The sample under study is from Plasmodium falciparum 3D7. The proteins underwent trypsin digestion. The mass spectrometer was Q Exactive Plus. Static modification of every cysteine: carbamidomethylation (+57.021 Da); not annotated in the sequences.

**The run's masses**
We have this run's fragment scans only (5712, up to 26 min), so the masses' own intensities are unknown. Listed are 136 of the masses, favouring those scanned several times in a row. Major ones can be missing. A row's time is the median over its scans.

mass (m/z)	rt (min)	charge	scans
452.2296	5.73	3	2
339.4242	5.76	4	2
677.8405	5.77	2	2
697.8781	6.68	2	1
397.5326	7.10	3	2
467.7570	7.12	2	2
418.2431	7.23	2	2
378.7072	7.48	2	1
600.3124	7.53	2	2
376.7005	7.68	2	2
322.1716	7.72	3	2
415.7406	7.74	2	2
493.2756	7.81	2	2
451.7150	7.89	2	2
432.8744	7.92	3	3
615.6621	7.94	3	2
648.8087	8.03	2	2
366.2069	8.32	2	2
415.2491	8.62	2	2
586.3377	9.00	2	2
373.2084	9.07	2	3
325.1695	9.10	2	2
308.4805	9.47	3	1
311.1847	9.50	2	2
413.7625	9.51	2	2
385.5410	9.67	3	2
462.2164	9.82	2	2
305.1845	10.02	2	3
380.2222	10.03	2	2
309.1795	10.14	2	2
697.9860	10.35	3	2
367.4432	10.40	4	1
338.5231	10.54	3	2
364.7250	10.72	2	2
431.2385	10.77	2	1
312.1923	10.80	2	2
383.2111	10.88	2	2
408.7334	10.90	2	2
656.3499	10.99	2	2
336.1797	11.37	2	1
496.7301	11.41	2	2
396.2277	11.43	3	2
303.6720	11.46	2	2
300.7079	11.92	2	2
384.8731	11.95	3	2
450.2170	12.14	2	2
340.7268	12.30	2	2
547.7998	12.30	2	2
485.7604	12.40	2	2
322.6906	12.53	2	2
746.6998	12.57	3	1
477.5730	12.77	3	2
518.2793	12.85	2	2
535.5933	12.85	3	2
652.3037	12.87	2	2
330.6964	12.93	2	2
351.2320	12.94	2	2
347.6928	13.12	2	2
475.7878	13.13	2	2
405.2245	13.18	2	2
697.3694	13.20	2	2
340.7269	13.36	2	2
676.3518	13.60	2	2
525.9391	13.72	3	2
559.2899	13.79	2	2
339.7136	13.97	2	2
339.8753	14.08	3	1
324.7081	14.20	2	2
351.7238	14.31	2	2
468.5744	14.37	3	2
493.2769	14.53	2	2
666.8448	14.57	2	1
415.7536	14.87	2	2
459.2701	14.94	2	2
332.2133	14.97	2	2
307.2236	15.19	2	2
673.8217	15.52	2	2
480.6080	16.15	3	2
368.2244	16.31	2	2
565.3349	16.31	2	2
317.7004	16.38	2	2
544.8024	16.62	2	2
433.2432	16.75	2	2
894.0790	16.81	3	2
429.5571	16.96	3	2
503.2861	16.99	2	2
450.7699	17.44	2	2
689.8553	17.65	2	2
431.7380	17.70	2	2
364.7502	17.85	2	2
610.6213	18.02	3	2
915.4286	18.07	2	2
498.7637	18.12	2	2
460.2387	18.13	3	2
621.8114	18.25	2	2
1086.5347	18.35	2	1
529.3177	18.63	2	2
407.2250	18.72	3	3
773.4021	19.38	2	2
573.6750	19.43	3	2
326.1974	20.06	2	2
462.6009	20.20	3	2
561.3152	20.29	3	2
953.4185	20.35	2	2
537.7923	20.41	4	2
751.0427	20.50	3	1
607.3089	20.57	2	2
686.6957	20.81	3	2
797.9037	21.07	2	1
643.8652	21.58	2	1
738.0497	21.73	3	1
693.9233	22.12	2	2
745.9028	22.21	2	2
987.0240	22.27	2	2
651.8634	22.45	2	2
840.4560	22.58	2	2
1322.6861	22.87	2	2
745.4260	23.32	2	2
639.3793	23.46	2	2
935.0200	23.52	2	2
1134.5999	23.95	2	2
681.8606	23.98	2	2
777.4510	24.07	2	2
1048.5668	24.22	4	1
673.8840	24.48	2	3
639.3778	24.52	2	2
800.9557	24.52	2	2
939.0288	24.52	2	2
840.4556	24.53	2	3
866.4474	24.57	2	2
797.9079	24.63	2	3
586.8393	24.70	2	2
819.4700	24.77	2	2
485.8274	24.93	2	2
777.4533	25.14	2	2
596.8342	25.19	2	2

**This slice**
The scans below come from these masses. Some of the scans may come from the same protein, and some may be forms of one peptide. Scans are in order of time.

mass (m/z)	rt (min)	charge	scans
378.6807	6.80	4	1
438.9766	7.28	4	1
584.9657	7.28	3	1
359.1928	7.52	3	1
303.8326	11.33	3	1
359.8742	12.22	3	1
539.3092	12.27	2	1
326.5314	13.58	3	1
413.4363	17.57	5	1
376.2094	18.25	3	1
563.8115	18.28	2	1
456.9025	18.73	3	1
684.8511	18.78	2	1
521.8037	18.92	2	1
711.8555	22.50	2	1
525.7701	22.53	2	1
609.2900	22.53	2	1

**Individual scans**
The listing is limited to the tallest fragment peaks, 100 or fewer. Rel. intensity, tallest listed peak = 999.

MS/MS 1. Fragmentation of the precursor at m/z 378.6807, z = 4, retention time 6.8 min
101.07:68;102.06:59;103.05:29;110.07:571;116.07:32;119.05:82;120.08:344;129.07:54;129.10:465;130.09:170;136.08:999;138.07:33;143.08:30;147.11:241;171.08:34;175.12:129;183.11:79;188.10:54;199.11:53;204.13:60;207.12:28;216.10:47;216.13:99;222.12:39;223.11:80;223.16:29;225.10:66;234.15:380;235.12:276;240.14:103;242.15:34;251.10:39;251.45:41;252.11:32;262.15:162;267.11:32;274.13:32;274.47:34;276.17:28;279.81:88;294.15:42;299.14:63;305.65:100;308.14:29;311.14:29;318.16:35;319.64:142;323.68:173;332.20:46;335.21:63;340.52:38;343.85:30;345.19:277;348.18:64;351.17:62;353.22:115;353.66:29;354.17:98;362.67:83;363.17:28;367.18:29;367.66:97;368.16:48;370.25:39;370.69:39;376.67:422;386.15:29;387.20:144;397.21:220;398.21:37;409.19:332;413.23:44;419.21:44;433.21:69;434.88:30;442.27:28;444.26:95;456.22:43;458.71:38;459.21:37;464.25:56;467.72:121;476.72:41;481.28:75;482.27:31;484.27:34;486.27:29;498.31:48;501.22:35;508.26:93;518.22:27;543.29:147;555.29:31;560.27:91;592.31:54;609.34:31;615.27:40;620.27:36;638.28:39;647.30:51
Leading candidate: HPHEHNLSYYSK - near certain, 99%
Peak annotations: 102.06 is Imm-E, 110.07 is Imm-H, 129.10 is y1-H2O, 130.09 is y1-NH3, 136.08 is Imm-Y, 147.11 is y1, 199.11 is y3^2, 216.13 is y2-H2O, 223.11 is SY-CO internal, 234.15 is y2, 235.12 is b2, 251.10 is SY internal, 251.45 is b6^3, 252.11 is HN internal, 267.11 is HE internal, 319.64 is b5^2, 354.17 is b3-H2O, 367.66 is b6-H2O^2, 368.16 is b6-NH3^2, 376.67 is b6^2, 397.21 is y3, 433.21 is b7^2, 467.72 is b8-H2O^2, 476.72 is b8^2, 501.22 is b4, 518.22 is HEHN internal, 560.27 is y4, 615.27 is PHEHN internal, 620.27 is b5-H2O, 638.28 is b5, 647.30 is y5

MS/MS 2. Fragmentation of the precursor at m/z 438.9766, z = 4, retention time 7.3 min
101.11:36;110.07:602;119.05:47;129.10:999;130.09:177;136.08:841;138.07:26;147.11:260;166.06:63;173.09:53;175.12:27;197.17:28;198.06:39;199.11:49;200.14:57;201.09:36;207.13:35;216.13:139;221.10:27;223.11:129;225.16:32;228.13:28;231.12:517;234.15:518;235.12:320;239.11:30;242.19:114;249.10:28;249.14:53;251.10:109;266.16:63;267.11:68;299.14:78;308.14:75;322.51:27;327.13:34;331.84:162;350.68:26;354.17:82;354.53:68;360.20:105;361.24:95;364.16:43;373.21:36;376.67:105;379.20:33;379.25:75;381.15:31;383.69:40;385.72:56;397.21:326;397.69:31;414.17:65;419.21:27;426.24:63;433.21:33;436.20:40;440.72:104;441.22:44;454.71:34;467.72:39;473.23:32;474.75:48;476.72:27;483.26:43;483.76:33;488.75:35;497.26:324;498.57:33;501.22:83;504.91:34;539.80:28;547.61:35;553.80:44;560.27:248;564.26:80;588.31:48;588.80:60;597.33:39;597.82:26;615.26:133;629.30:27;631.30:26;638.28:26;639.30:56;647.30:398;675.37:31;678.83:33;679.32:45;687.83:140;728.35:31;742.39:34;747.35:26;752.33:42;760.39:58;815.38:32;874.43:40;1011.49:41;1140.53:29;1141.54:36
Compared with scan 1, this peptide measures about 241.18 Da heavier. The peaks in common include scan 1's y1, y2, y3, y3^2, y4 and y5. Moved by the same mass, divided by the ion's charge: that scan's b4 to 742.39 (b6 here), b6^2 to 497.26 (b8^2 here), b6^3 to 331.84 (b8^3 here), b7^2 to 553.80 (b9^2 here).
Leading candidate: IKHPHEHNLSYYSK - near certain, 99%
Peak annotations: 101.11 is Imm-K, 110.07 is Imm-H, 129.10 is y1-H2O, 130.09 is y1-NH3, 136.08 is Imm-Y, 147.11 is y1, 199.11 is y3^2, 200.14 is NL-CO internal, 207.13 is HP-CO internal, 216.13 is y2-H2O, 223.11 is SY-CO internal, 225.16 is b2-NH3, 228.13 is NL internal, 234.15 is y2, 235.12 is HP internal, 239.11 is HE-CO internal, 242.19 is b2, 249.10 is HE-H2O internal, 251.10 is SY internal, 266.16 is KH internal, 267.11 is HE internal, 299.14 is YY-CO internal, 327.13 is YY internal, 331.84 is b8^3, 361.24 is b3-H2O, 364.16 is PHE internal, 379.20 is y3-H2O, 379.25 is b3, 381.15 is EHN internal, 397.21 is y3, 414.17 is SYY internal, 488.75 is b8-NH3^2, 497.26 is b8^2, 501.22 is HPHE internal, 553.80 is b9^2, 560.27 is y4, 588.31 is b10-H2O^2, 588.80 is b10-NH3^2, 615.26 is PHEHN internal, 629.30 is y5-H2O, 639.30 is y10^2, 647.30 is y5, 687.83 is y11^2, 728.35 is PHEHNL internal, 742.39 is b6, 747.35 is y12-H2O^2, 760.39 is y6, 874.43 is y7, 1011.49 is y8, 1140.53 is y9, 1141.54 is y9 isotope

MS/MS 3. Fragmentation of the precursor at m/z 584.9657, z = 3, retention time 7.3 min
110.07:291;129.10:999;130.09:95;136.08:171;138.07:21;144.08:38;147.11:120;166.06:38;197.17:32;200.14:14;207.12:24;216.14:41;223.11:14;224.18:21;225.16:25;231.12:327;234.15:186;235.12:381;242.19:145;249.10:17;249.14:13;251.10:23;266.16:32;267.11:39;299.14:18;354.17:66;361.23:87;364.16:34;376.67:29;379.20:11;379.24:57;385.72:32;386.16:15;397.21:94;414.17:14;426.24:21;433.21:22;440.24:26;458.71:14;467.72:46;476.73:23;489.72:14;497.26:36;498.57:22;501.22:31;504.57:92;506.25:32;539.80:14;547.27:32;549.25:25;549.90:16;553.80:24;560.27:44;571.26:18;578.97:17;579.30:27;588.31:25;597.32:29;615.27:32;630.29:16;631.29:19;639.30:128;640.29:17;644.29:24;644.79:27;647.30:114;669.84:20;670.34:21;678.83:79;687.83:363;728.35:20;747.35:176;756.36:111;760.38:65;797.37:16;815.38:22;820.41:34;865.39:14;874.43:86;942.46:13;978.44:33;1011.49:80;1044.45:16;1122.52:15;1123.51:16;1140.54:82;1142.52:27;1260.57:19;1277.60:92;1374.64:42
Same neutral mass as scan 2, in a different charge state and at about the same time. Recurring here: scan 2's y4, y5, y6, y7, y8, y9, y10^2 and y11^2.
Leading candidate: IKHPHEHNLSYYSK - near certain, 99%
Peak annotations: 110.07 is Imm-H, 129.10 is y1-H2O, 130.09 is y1-NH3, 136.08 is Imm-Y, 147.11 is y1, 207.12 is HP-CO internal, 216.14 is y2-H2O, 223.11 is SY-CO internal, 224.18 is b2-H2O, 225.16 is b2-NH3, 234.15 is y2, 235.12 is HP internal, 242.19 is b2, 249.10 is HE-H2O internal, 251.10 is SY internal, 266.16 is KH internal, 267.11 is HE internal, 361.23 is b3-H2O, 364.16 is PHE internal, 379.20 is y3-H2O, 379.24 is b3, 397.21 is y3, 414.17 is SYY internal, 440.24 is b7^2, 497.26 is b8^2, 501.22 is HPHE internal, 504.57 is y12^3, 506.25 is y8^2, 547.27 is y13^3, 553.80 is b9^2, 560.27 is y4, 578.97 is p-H2O^3, 579.30 is p-NH3^3, 588.31 is b10-H2O^2, 597.32 is b10^2, 630.29 is y10-H2O^2, 639.30 is y10^2, 647.30 is y5, 669.84 is b11-H2O^2, 670.34 is b11-NH3^2, 678.83 is y11-H2O^2, 687.83 is y11^2, 728.35 is PHEHNL internal, 747.35 is y12-H2O^2, 756.36 is y12^2, 760.38 is y6, 820.41 is y13^2, 874.43 is y7, 1011.49 is y8, 1122.52 is y9-H2O, 1123.51 is y9-NH3, 1140.54 is y9, 1260.57 is y10-NH3, 1277.60 is y10, 1374.64 is y11

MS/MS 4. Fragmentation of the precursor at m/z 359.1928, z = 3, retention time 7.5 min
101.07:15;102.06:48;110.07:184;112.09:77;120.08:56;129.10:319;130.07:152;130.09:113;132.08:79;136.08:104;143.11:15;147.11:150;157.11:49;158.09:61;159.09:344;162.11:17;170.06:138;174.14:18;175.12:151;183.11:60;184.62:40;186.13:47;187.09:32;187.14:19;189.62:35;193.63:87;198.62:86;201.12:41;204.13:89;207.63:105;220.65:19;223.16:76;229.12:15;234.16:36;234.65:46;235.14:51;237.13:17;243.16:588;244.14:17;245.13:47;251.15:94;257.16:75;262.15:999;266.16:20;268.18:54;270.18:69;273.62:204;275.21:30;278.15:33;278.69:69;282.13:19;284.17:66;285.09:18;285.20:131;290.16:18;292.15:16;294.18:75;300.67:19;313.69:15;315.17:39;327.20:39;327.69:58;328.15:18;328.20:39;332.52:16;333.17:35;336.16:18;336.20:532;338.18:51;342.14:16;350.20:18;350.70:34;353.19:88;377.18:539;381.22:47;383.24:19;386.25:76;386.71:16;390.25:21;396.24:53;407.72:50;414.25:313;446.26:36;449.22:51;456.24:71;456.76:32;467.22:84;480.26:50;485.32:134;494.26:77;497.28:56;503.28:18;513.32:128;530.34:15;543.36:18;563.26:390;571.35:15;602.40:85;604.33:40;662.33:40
Leading candidate: RKEVWDSR - near certain, 99%
Peak annotations: 102.06 is Imm-E, 112.09 is Imm-R-NH3, 143.11 is b2^2, 157.11 is y1-H2O, 158.09 is y1-NH3, 159.09 is Imm-W, 175.12 is y1, 198.62 is b3-H2O^2, 201.12 is EV-CO internal, 207.63 is b3^2, 229.12 is EV internal, 244.14 is y2-H2O, 245.13 is y2-NH3, 257.16 is b4^2, 262.15 is y2, 268.18 is b2-NH3, 273.62 is y4-NH3^2, 282.13 is y4^2, 285.20 is b2, 350.20 is b5^2, 353.19 is p-H2O^3, 377.18 is y3, 386.25 is a3, 396.24 is b3-H2O, 407.72 is b6^2, 414.25 is b3, 485.32 is a4, 513.32 is b4, 563.26 is y4, 662.33 is y5

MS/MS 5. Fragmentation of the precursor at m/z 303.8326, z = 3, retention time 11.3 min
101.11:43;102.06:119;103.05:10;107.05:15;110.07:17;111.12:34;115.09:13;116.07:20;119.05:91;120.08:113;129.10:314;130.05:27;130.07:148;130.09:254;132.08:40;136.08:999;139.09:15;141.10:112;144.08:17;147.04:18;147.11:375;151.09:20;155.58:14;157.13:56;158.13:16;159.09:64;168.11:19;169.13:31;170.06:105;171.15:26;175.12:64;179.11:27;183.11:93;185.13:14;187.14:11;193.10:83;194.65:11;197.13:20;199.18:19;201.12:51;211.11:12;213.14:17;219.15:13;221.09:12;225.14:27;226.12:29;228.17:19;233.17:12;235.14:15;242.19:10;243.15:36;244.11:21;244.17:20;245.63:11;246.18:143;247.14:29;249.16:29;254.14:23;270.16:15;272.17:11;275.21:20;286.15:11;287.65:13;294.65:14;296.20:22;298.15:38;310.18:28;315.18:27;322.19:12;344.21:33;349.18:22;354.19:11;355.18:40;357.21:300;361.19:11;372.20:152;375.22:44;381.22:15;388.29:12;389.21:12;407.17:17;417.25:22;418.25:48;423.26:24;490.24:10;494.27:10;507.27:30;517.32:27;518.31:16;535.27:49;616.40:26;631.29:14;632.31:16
Leading candidate: KWGYEVK - near certain, 99%
Peak annotations: 101.11 is a1, 102.06 is Imm-E, 129.10 is y1-H2O, 130.09 is y1-NH3, 136.08 is Imm-Y, 147.11 is y1, 159.09 is Imm-W, 179.11 is y3-H2O^2, 193.10 is GY-CO internal, 221.09 is GY internal, 228.17 is y2-H2O, 244.11 is WG internal, 246.18 is y2, 298.15 is y5^2, 315.18 is b2, 344.21 is a3, 354.19 is b3-H2O, 355.18 is b3-NH3, 357.21 is y3-H2O, 372.20 is b3, 375.22 is y3, 407.17 is WGY internal, 507.27 is a4, 535.27 is b4

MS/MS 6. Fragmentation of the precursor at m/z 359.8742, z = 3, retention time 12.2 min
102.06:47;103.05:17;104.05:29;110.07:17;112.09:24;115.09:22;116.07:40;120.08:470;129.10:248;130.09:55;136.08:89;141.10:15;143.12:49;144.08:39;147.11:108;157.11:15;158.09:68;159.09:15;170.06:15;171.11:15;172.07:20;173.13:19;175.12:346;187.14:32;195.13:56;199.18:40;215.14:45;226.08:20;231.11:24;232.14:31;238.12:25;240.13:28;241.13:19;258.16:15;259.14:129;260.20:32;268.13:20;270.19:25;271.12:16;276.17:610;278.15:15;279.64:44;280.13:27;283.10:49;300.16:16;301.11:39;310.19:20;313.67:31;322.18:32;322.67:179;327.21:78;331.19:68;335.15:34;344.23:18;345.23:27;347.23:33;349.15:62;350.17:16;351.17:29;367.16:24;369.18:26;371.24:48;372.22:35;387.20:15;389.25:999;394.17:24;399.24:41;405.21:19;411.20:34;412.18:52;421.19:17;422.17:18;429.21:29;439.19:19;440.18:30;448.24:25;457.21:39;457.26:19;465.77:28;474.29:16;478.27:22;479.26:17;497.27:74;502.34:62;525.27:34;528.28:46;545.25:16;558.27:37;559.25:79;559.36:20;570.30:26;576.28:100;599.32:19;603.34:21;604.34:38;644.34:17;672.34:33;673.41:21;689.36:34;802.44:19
Leading candidate: FKENGLITR - near certain, 99%
Peak annotations: 102.06 is Imm-E, 112.09 is Imm-R-NH3, 120.08 is Imm-F, 143.12 is GL-CO internal, 144.08 is NG-CO internal, 157.11 is y1-H2O, 158.09 is y1-NH3, 171.11 is GL internal, 172.07 is NG internal, 175.12 is y1, 187.14 is IT-CO internal, 195.13 is y3^2, 215.14 is IT internal, 258.16 is b2-H2O, 259.14 is b2-NH3, 279.64 is b5-H2O^2, 280.13 is b5-NH3^2, 283.10 is ENG-H2O internal, 301.11 is ENG internal, 371.24 is y3-H2O, 372.22 is y3-NH3, 387.20 is b3-H2O, 389.25 is y3, 405.21 is b3, 429.21 is KENG internal, 457.26 is y8-NH3^2, 465.77 is y8^2, 502.34 is y4, 558.27 is b5-H2O, 559.25 is b5-NH3, 559.36 is y5, 576.28 is b5, 672.34 is b6-NH3, 689.36 is b6

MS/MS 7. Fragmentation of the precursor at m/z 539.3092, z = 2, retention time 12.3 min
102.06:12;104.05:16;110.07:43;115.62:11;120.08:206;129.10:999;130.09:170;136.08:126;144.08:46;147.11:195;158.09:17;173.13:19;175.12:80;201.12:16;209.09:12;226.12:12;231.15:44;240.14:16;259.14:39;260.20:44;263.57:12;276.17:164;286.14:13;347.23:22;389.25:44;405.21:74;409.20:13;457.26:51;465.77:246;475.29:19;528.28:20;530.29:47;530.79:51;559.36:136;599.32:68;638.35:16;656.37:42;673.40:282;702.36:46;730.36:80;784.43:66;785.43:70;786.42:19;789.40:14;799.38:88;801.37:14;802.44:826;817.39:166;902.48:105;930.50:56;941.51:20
The same neutral mass as scan 6, at another charge and at about the same time. The peaks in common include scan 6's b3, y1, y3, y5 and y8^2.
Leading candidate: FKENGLITR - near certain, 99%
Peak annotations: 102.06 is Imm-E, 120.08 is Imm-F, 158.09 is y1-NH3, 175.12 is y1, 259.14 is b2-NH3, 276.17 is b2, 389.25 is y3, 405.21 is b3, 457.26 is y8-NH3^2, 465.77 is y8^2, 530.29 is p-H2O^2, 530.79 is p-NH3^2, 559.36 is y5, 656.37 is y6-NH3, 673.40 is y6, 784.43 is b7-H2O, 785.43 is b7-NH3, 802.44 is b7

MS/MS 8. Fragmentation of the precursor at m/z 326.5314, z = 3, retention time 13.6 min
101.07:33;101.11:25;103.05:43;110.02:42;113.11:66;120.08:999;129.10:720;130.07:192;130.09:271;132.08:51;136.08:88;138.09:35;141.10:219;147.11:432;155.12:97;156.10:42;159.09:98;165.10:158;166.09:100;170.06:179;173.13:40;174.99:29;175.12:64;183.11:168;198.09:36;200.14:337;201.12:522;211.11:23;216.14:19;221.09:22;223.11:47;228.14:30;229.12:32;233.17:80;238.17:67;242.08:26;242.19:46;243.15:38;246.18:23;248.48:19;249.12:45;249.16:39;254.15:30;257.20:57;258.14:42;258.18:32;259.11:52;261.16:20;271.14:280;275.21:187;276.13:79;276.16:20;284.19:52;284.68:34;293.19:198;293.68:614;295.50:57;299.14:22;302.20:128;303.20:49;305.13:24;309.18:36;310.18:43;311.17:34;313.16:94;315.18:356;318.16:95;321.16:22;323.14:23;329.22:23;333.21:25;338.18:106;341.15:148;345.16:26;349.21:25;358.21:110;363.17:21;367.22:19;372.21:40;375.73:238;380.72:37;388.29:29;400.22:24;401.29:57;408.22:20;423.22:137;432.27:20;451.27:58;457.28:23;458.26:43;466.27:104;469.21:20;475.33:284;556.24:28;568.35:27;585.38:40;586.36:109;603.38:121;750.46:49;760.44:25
Leading candidate: NLFQSIKK - near certain, 99%
Peak annotations: 101.07 is Imm-Q, 101.11 is Imm-K, 120.08 is Imm-F, 129.10 is y1-H2O, 130.09 is y1-NH3, 147.11 is y1, 173.13 is SI-CO internal, 183.11 is SI-H2O internal, 200.14 is a2, 201.12 is SI internal, 211.11 is b2-NH3, 228.14 is b2, 233.17 is LF-CO internal, 238.17 is y4^2, 242.19 is IK internal, 257.20 is y2-H2O, 258.18 is y2-NH3, 261.16 is LF internal, 275.21 is y2, 293.19 is y5-H2O^2, 293.68 is y5-NH3^2, 302.20 is y5^2, 329.22 is SIK internal, 345.16 is FQS-H2O internal, 363.17 is FQS internal, 375.73 is y6^2, 388.29 is y3, 432.27 is y7^2, 457.28 is QSIK internal, 475.33 is y4, 585.38 is y5-H2O, 586.36 is y5-NH3, 603.38 is y5, 750.46 is y6

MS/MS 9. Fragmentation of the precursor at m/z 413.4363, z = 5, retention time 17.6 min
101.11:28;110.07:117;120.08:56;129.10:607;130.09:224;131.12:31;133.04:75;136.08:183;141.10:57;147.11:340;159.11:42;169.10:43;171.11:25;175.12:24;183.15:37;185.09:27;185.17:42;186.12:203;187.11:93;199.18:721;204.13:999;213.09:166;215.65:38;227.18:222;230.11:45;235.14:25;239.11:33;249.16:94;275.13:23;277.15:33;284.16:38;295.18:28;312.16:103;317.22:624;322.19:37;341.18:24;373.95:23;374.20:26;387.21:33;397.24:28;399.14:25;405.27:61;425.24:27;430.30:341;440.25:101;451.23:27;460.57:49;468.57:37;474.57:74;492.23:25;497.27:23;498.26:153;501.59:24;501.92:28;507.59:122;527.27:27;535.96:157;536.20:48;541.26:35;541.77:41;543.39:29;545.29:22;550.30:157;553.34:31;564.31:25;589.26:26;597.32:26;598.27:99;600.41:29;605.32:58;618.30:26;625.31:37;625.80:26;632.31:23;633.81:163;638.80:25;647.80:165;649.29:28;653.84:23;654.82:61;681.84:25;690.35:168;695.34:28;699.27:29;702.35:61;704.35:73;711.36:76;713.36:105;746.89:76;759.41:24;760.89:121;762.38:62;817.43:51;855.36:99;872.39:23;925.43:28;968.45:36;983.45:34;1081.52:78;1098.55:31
Leading candidate: LLCTHHYGVKPDVILLGK - near certain, 99%
Peak annotations: 101.11 is Imm-K, 110.07 is Imm-H, 129.10 is y1-H2O, 130.09 is y1-NH3, 133.04 is Imm-C(cam), 136.08 is Imm-Y, 147.11 is y1, 159.11 is y3^2, 171.11 is LG internal, 185.09 is PD-CO internal, 186.12 is y2-H2O, 187.11 is y2-NH3, 199.18 is a2, 204.13 is y2, 213.09 is PD internal, 215.65 is y4^2, 227.18 is b2, 239.11 is TH internal, 275.13 is HH internal, 312.16 is PDV internal, 317.22 is y3, 341.18 is KPD internal, 387.21 is b3, 399.14 is CTH internal, 425.24 is PDVI internal, 430.30 is y4, 440.25 is VKPD internal, 474.57 is b12^3, 507.59 is b13^3, 536.20 is CTHH internal, 541.26 is b9^2, 541.77 is b9^2 isotope, 543.39 is y5, 545.29 is b14^3, 605.32 is b10^2, 653.84 is b11^2, 702.35 is b12-H2O^2, 711.36 is b12^2, 760.89 is b13^2, 762.38 is b6, 817.43 is b14^2, 925.43 is b7, 1081.52 is b9

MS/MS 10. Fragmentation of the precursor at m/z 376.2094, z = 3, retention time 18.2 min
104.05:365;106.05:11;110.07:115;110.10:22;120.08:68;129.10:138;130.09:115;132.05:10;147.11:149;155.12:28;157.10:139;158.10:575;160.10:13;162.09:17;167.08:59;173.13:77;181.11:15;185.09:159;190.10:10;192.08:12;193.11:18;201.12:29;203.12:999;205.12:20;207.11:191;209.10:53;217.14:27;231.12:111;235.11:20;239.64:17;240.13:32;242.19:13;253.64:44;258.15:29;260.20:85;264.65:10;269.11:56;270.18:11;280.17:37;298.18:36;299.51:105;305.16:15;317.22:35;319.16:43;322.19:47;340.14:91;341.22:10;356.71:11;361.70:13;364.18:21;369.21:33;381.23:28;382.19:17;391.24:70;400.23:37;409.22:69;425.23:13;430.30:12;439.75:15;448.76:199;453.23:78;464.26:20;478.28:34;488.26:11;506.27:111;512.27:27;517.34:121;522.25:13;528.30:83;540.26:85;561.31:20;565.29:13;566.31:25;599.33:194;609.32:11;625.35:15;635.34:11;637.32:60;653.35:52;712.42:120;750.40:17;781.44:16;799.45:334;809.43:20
Leading candidate: MVPSIAHMLK - near certain, 99%
Peak annotations: 104.05 is Imm-M, 110.07 is Imm-H, 129.10 is y1-H2O, 130.09 is y1-NH3, 147.11 is y1, 157.10 is PS-CO internal, 167.08 is PS-H2O internal, 173.13 is SI-CO internal, 181.11 is AH-CO internal, 185.09 is PS internal, 201.12 is SI internal, 203.12 is a2, 209.10 is AH internal, 231.12 is b2, 242.19 is y2-H2O, 260.20 is y2, 264.65 is y4^2, 269.11 is HM internal, 280.17 is PSI-H2O internal, 298.18 is PSI internal, 299.51 is y8^3, 322.19 is IAH internal, 340.14 is AHM internal, 356.71 is y6^2, 369.21 is PSIA internal, 382.19 is HML internal, 391.24 is y3, 400.23 is y7^2, 409.22 is SIAH internal, 439.75 is y8-H2O^2, 448.76 is y8^2, 453.23 is IAHM internal, 506.27 is PSIAH internal, 528.30 is y4, 599.33 is y5, 637.32 is PSIAHM internal, 712.42 is y6, 781.44 is y7-H2O, 799.45 is y7

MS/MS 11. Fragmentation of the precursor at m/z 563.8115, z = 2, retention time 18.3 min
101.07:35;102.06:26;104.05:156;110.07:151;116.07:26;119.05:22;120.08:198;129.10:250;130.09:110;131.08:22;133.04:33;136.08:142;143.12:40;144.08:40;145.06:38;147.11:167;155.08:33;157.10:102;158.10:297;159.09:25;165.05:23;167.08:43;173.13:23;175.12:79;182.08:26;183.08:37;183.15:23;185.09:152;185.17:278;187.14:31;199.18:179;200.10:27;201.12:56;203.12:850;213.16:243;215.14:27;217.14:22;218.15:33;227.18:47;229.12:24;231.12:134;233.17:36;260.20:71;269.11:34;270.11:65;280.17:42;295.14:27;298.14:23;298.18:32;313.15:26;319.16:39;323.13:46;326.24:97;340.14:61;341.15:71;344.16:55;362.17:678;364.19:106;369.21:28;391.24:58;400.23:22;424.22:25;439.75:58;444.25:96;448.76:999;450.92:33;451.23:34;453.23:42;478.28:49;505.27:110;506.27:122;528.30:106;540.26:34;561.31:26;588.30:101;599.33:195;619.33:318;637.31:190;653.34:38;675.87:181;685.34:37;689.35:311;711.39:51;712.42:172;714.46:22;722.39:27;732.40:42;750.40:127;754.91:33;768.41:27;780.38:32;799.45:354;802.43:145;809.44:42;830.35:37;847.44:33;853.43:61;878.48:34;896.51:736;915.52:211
The same neutral mass as scan 10, at another charge and at about the same time. Recurring here: that scan's y2, y3, y4, y5, y6, y7, y7^2 and y8^2.
Leading candidate: MVPSIAHMLK - near certain, 99%
Peak annotations: 104.05 is Imm-M, 110.07 is Imm-H, 129.10 is y1-H2O, 130.09 is y1-NH3, 147.11 is y1, 203.12 is a2, 231.12 is b2, 260.20 is y2, 280.17 is PSI-H2O internal, 298.18 is PSI internal, 340.14 is AHM internal, 369.21 is PSIA internal, 391.24 is y3, 400.23 is y7^2, 439.75 is y8-H2O^2, 448.76 is y8^2, 453.23 is IAHM internal, 506.27 is PSIAH internal, 528.30 is y4, 599.33 is y5, 637.31 is PSIAHM internal, 712.42 is y6, 799.45 is y7, 896.51 is y8

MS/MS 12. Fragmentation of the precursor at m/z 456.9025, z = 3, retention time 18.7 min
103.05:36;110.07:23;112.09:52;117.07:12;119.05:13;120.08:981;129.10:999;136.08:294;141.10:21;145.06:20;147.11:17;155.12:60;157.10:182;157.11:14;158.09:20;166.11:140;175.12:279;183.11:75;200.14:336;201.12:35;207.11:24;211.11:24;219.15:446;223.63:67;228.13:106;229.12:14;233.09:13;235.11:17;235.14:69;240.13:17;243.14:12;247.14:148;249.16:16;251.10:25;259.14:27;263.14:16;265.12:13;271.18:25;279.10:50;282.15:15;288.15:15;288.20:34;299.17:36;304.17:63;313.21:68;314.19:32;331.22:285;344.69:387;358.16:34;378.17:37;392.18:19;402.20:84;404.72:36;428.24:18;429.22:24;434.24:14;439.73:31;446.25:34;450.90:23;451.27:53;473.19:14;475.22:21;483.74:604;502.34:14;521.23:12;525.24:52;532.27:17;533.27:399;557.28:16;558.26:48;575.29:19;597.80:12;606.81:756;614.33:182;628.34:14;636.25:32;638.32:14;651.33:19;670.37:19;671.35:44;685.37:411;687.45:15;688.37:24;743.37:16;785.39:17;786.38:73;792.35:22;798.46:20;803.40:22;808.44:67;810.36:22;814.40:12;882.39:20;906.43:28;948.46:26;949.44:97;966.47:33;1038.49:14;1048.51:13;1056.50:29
Leading candidate: GVFVYDIEDRR - near certain, 99%
Peak annotations: 112.09 is Imm-R-NH3, 120.08 is Imm-F, 129.10 is a2, 136.08 is Imm-Y, 157.10 is b2, 157.11 is y1-H2O, 158.09 is y1-NH3, 166.11 is y2^2, 175.12 is y1, 201.12 is DI-CO internal, 219.15 is VF-CO internal, 223.63 is y3^2, 229.12 is DI internal, 235.14 is VY-CO internal, 243.14 is IE internal, 247.14 is VF internal, 251.10 is YD-CO internal, 263.14 is VY internal, 279.10 is YD internal, 288.15 is y4^2, 304.17 is b3, 313.21 is y2-H2O, 314.19 is y2-NH3, 331.22 is y2, 344.69 is y5^2, 358.16 is DIE internal, 378.17 is VYD internal, 392.18 is YDI internal, 402.20 is y6^2, 428.24 is y3-H2O, 429.22 is y3-NH3, 446.25 is y3, 450.90 is p-H2O^3, 473.19 is DIED internal, 475.22 is y7-NH3^2, 483.74 is y7^2, 521.23 is YDIE internal, 525.24 is FVYD internal, 533.27 is y8^2, 557.28 is y4-H2O, 558.26 is y4-NH3, 575.29 is y4, 606.81 is y9^2, 670.37 is y5-H2O, 671.35 is y5-NH3, 688.37 is y5, 785.39 is y6-H2O, 786.38 is y6-NH3, 803.40 is y6, 948.46 is y7-H2O, 949.44 is y7-NH3, 966.47 is y7, 1038.49 is b9, 1048.51 is y8-NH3

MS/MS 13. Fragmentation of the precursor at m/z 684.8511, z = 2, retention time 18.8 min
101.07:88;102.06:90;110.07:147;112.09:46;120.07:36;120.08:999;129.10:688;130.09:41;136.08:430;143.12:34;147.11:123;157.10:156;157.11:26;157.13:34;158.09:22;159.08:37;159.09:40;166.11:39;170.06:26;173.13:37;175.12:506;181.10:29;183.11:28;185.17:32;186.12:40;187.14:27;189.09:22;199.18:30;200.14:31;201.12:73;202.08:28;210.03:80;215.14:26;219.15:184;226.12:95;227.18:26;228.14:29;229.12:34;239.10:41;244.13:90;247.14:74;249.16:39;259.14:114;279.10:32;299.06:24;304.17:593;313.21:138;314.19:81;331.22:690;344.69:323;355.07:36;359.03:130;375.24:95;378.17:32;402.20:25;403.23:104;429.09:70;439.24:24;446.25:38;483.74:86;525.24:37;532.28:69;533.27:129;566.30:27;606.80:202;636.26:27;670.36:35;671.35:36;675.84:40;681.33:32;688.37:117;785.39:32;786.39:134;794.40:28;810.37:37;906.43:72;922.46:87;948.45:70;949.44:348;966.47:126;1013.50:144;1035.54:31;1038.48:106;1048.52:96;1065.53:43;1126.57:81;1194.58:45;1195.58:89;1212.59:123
The same neutral mass as scan 12, at another charge and at about the same time. The peaks in common include that scan's y3, y5, y5^2, y6^2, y7, y7^2, y8^2 and y9^2.
Leading candidate: GVFVYDIEDRR - near certain, 99%
Peak annotations: 102.06 is Imm-E, 112.09 is Imm-R-NH3, 120.08 is Imm-F, 129.10 is a2, 136.08 is Imm-Y, 157.10 is b2, 157.11 is y1-H2O, 158.09 is y1-NH3, 175.12 is y1, 201.12 is DI-CO internal, 219.15 is VF-CO internal, 229.12 is DI internal, 247.14 is VF internal, 279.10 is YD internal, 304.17 is b3, 313.21 is y2-H2O, 314.19 is y2-NH3, 331.22 is y2, 344.69 is y5^2, 375.24 is a4, 378.17 is VYD internal, 402.20 is y6^2, 403.23 is b4, 446.25 is y3, 483.74 is y7^2, 525.24 is FVYD internal, 533.27 is y8^2, 566.30 is b5, 606.80 is y9^2, 670.36 is y5-H2O, 671.35 is y5-NH3, 675.84 is p-H2O^2, 681.33 is b6, 688.37 is y5, 785.39 is y6-H2O, 786.39 is y6-NH3, 794.40 is b7, 948.45 is y7-H2O, 949.44 is y7-NH3, 966.47 is y7, 1038.48 is b9, 1048.52 is y8-NH3, 1065.53 is y8, 1194.58 is b10, 1195.58 is y9-NH3, 1212.59 is y9

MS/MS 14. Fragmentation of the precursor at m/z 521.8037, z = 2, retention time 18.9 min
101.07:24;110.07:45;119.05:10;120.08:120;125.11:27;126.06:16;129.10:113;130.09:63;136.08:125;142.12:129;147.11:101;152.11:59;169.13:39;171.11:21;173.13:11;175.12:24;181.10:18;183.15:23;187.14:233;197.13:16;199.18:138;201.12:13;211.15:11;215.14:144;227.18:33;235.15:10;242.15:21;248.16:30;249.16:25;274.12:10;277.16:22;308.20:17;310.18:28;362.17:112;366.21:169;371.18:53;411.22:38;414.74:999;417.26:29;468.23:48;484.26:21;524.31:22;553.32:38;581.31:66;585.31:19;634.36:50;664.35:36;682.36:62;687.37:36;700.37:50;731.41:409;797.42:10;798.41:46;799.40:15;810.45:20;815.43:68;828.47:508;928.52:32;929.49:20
Leading candidate: LTPPLCITK - very likely, 90%
Peak annotations: 129.10 is y1-H2O, 130.09 is y1-NH3, 147.11 is y1, 183.15 is PL-CO internal, 187.14 is a2, 197.13 is b2-H2O, 211.15 is PL internal, 215.14 is b2, 248.16 is y2, 274.12 is LC internal, 308.20 is PPL internal, 366.21 is y6^2, 371.18 is PLC internal, 414.74 is y7^2, 468.23 is PPLC internal, 484.26 is PLCI internal, 581.31 is PPLCI internal, 585.31 is PLCIT internal, 634.36 is y5, 664.35 is b6-H2O, 682.36 is b6, 731.41 is y6, 810.45 is y7-H2O, 828.47 is y7

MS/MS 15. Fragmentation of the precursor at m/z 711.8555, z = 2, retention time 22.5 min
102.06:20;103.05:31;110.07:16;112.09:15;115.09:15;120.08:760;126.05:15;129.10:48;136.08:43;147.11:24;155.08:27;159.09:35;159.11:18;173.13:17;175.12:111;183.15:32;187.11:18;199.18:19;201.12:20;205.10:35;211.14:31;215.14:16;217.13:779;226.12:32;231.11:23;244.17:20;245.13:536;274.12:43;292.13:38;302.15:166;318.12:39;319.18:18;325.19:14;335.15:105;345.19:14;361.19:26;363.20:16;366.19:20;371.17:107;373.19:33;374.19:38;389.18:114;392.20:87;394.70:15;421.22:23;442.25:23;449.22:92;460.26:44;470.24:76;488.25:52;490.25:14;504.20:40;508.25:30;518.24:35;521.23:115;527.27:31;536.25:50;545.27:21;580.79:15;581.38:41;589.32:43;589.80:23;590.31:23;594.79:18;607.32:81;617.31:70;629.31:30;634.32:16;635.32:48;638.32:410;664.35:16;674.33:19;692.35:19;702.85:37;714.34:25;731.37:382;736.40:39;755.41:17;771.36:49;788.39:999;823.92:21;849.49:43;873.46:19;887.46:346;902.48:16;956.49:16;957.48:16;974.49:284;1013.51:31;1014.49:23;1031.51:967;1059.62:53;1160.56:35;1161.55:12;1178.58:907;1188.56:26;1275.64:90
Leading candidate: FPFGSVGPLWCR - near certain, 99%
Peak annotations: 112.09 is Imm-R-NH3, 120.08 is Imm-F, 155.08 is GP internal, 159.09 is Imm-W, 159.11 is SV-CO internal, 175.12 is y1, 183.15 is PL-CO internal, 187.11 is SV internal, 205.10 is FG internal, 211.14 is PL internal, 217.13 is a2, 245.13 is b2, 274.12 is FGS-H2O internal, 292.13 is FGS internal, 302.15 is PFG internal, 318.12 is y2-NH3, 335.15 is y2, 374.19 is b3-H2O, 389.18 is PFGS internal, 392.20 is b3, 394.70 is y6^2, 421.22 is a4, 449.22 is b4, 488.25 is PFGSV internal, 504.20 is y3-NH3, 508.25 is a5, 518.24 is b5-H2O, 521.23 is y3, 536.25 is b5, 545.27 is PFGSVG internal, 580.79 is y10-H2O^2, 589.80 is y10^2, 607.32 is a6, 617.31 is b6-H2O, 629.31 is y11-H2O^2, 634.32 is y4, 635.32 is b6, 638.32 is y11^2, 664.35 is a7, 674.33 is b7-H2O, 692.35 is b7, 702.85 is p-H2O^2, 714.34 is y5-NH3, 731.37 is y5, 771.36 is y6-NH3, 788.39 is y6, 887.46 is y7, 902.48 is b9, 956.49 is y8-H2O, 974.49 is y8, 1013.51 is y9-H2O, 1014.49 is y9-NH3, 1031.51 is y9, 1160.56 is y10-H2O, 1161.55 is y10-NH3, 1178.58 is y10, 1275.64 is y11

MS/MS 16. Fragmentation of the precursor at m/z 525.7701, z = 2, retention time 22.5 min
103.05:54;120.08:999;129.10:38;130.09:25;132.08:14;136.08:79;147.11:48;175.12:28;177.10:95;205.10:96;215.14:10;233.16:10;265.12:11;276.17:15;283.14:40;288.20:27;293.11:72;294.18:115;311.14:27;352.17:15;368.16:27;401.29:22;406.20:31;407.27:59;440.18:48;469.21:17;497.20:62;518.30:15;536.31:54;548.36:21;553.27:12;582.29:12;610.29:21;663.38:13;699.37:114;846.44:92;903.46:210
Leading candidate: FGFYEIFK - near certain, 99%
Peak annotations: 120.08 is Imm-F, 129.10 is y1-H2O, 130.09 is y1-NH3, 136.08 is Imm-Y, 147.11 is y1, 177.10 is a2, 205.10 is b2, 265.12 is YE-CO internal, 276.17 is y2-H2O, 283.14 is FY-CO internal, 293.11 is YE internal, 294.18 is y2, 311.14 is FY internal, 352.17 is b3, 368.16 is GFY internal, 406.20 is YEI internal, 407.27 is y3, 440.18 is FYE internal, 497.20 is GFYE internal, 518.30 is y4-H2O, 536.31 is y4, 553.27 is FYEI internal, 699.37 is y5, 846.44 is y6, 903.46 is y7

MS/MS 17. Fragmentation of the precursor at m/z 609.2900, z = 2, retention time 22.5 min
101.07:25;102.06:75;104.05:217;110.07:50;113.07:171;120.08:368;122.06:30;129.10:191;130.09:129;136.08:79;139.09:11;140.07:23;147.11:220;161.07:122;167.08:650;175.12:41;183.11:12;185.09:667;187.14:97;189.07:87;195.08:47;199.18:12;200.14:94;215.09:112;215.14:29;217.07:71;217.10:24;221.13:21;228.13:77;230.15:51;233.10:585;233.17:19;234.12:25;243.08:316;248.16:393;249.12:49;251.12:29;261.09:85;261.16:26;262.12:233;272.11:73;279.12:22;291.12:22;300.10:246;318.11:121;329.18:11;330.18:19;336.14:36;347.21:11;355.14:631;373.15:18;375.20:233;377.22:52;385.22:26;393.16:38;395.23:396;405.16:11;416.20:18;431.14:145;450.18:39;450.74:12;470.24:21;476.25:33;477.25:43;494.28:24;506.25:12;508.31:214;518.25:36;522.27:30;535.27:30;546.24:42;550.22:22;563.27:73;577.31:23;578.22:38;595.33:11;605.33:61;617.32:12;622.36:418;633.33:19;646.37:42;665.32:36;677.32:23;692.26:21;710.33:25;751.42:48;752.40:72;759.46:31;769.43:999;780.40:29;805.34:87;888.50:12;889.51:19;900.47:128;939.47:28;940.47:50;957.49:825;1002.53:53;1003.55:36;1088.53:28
Leading candidate: EMGMFNLFTK - near certain, 99%
Peak annotations: 102.06 is a1, 104.05 is Imm-M, 120.08 is Imm-F, 129.10 is y1-H2O, 130.09 is y1-NH3, 147.11 is y1, 161.07 is MG-CO internal, 189.07 is MG internal, 200.14 is NL-CO internal, 221.13 is FT-CO internal, 228.13 is NL internal, 230.15 is y2-H2O, 233.10 is a2, 233.17 is LF-CO internal, 234.12 is FN-CO internal, 243.08 is b2-H2O, 248.16 is y2, 249.12 is FT internal, 251.12 is MF-CO internal, 261.09 is b2, 261.16 is LF internal, 262.12 is FN internal, 279.12 is MF internal, 300.10 is b3-H2O, 318.11 is b3, 336.14 is GMF internal, 375.20 is FNL internal, 377.22 is y3-H2O, 385.22 is y6^2, 393.16 is MFN internal, 395.23 is y3, 431.14 is b4-H2O, 450.18 is GMFN internal, 450.74 is y7^2, 470.24 is y8-H2O^2, 476.25 is NLFT internal, 506.25 is MFNL internal, 508.31 is y4, 522.27 is FNLF internal, 578.22 is b5-H2O, 605.33 is y5-NH3, 622.36 is y5, 692.26 is b6-H2O, 751.42 is y6-H2O, 752.40 is y6-NH3, 769.43 is y6, 805.34 is b7-H2O, 900.47 is y7, 939.47 is y8-H2O, 940.47 is y8-NH3, 957.49 is y8, 1088.53 is y9

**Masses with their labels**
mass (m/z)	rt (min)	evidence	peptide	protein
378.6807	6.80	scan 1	HPHEHNLSYYSK	Mitochondrial phosphate carrier protein (Q8I623)
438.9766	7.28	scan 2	IKHPHEHNLSYYSK	Mitochondrial phosphate carrier protein (Q8I623)
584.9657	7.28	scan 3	IKHPHEHNLSYYSK	Mitochondrial phosphate carrier protein (Q8I623)
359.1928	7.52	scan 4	RKEVWDSR	Mitochondrial phosphate carrier protein (Q8I623)
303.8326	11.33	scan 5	KWGYEVK	OAT
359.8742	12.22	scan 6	FKENGLITR	OAT
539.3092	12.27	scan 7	FKENGLITR	OAT
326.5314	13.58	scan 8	NLFQSIKK	Mitochondrial phosphate carrier protein (Q8I623)
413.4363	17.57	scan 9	LLCTHHYGVKPDVILLGK	OAT
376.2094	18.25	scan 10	MVPSIAHMLK	Mitochondrial phosphate carrier protein (Q8I623)
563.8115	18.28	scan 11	MVPSIAHMLK	Mitochondrial phosphate carrier protein (Q8I623)
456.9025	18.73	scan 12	GVFVYDIEDRR	OAT
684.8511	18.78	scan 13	GVFVYDIEDRR	OAT
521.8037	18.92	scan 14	LTPPLCITK	OAT
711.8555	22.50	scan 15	FPFGSVGPLWCR	Mitochondrial phosphate carrier protein (Q8I623)
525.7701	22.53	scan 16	FGFYEIFK	Mitochondrial phosphate carrier protein (Q8I623)
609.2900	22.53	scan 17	EMGMFNLFTK	Mitochondrial phosphate carrier protein (Q8I623)

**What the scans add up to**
- Scans 1, 2, 3, 4, 8, 10, 11, 15, 16 and 17: 8 peptides of Mitochondrial phosphate carrier protein (PF3D7_1202200, Q8I623). These scans cover residues 4-11, 19-32, 67-74, 103-110, 167-176, 183-194 and 275-284 of its 324 residues.
- Scans 5, 6, 7, 9, 12, 13 and 14: 5 peptides of Ornithine aminotransferase (OAT, Q6LFH8). These scans cover residues 37-47, 125-131, 245-262, 368-376 and 385-393 of its 414 residues.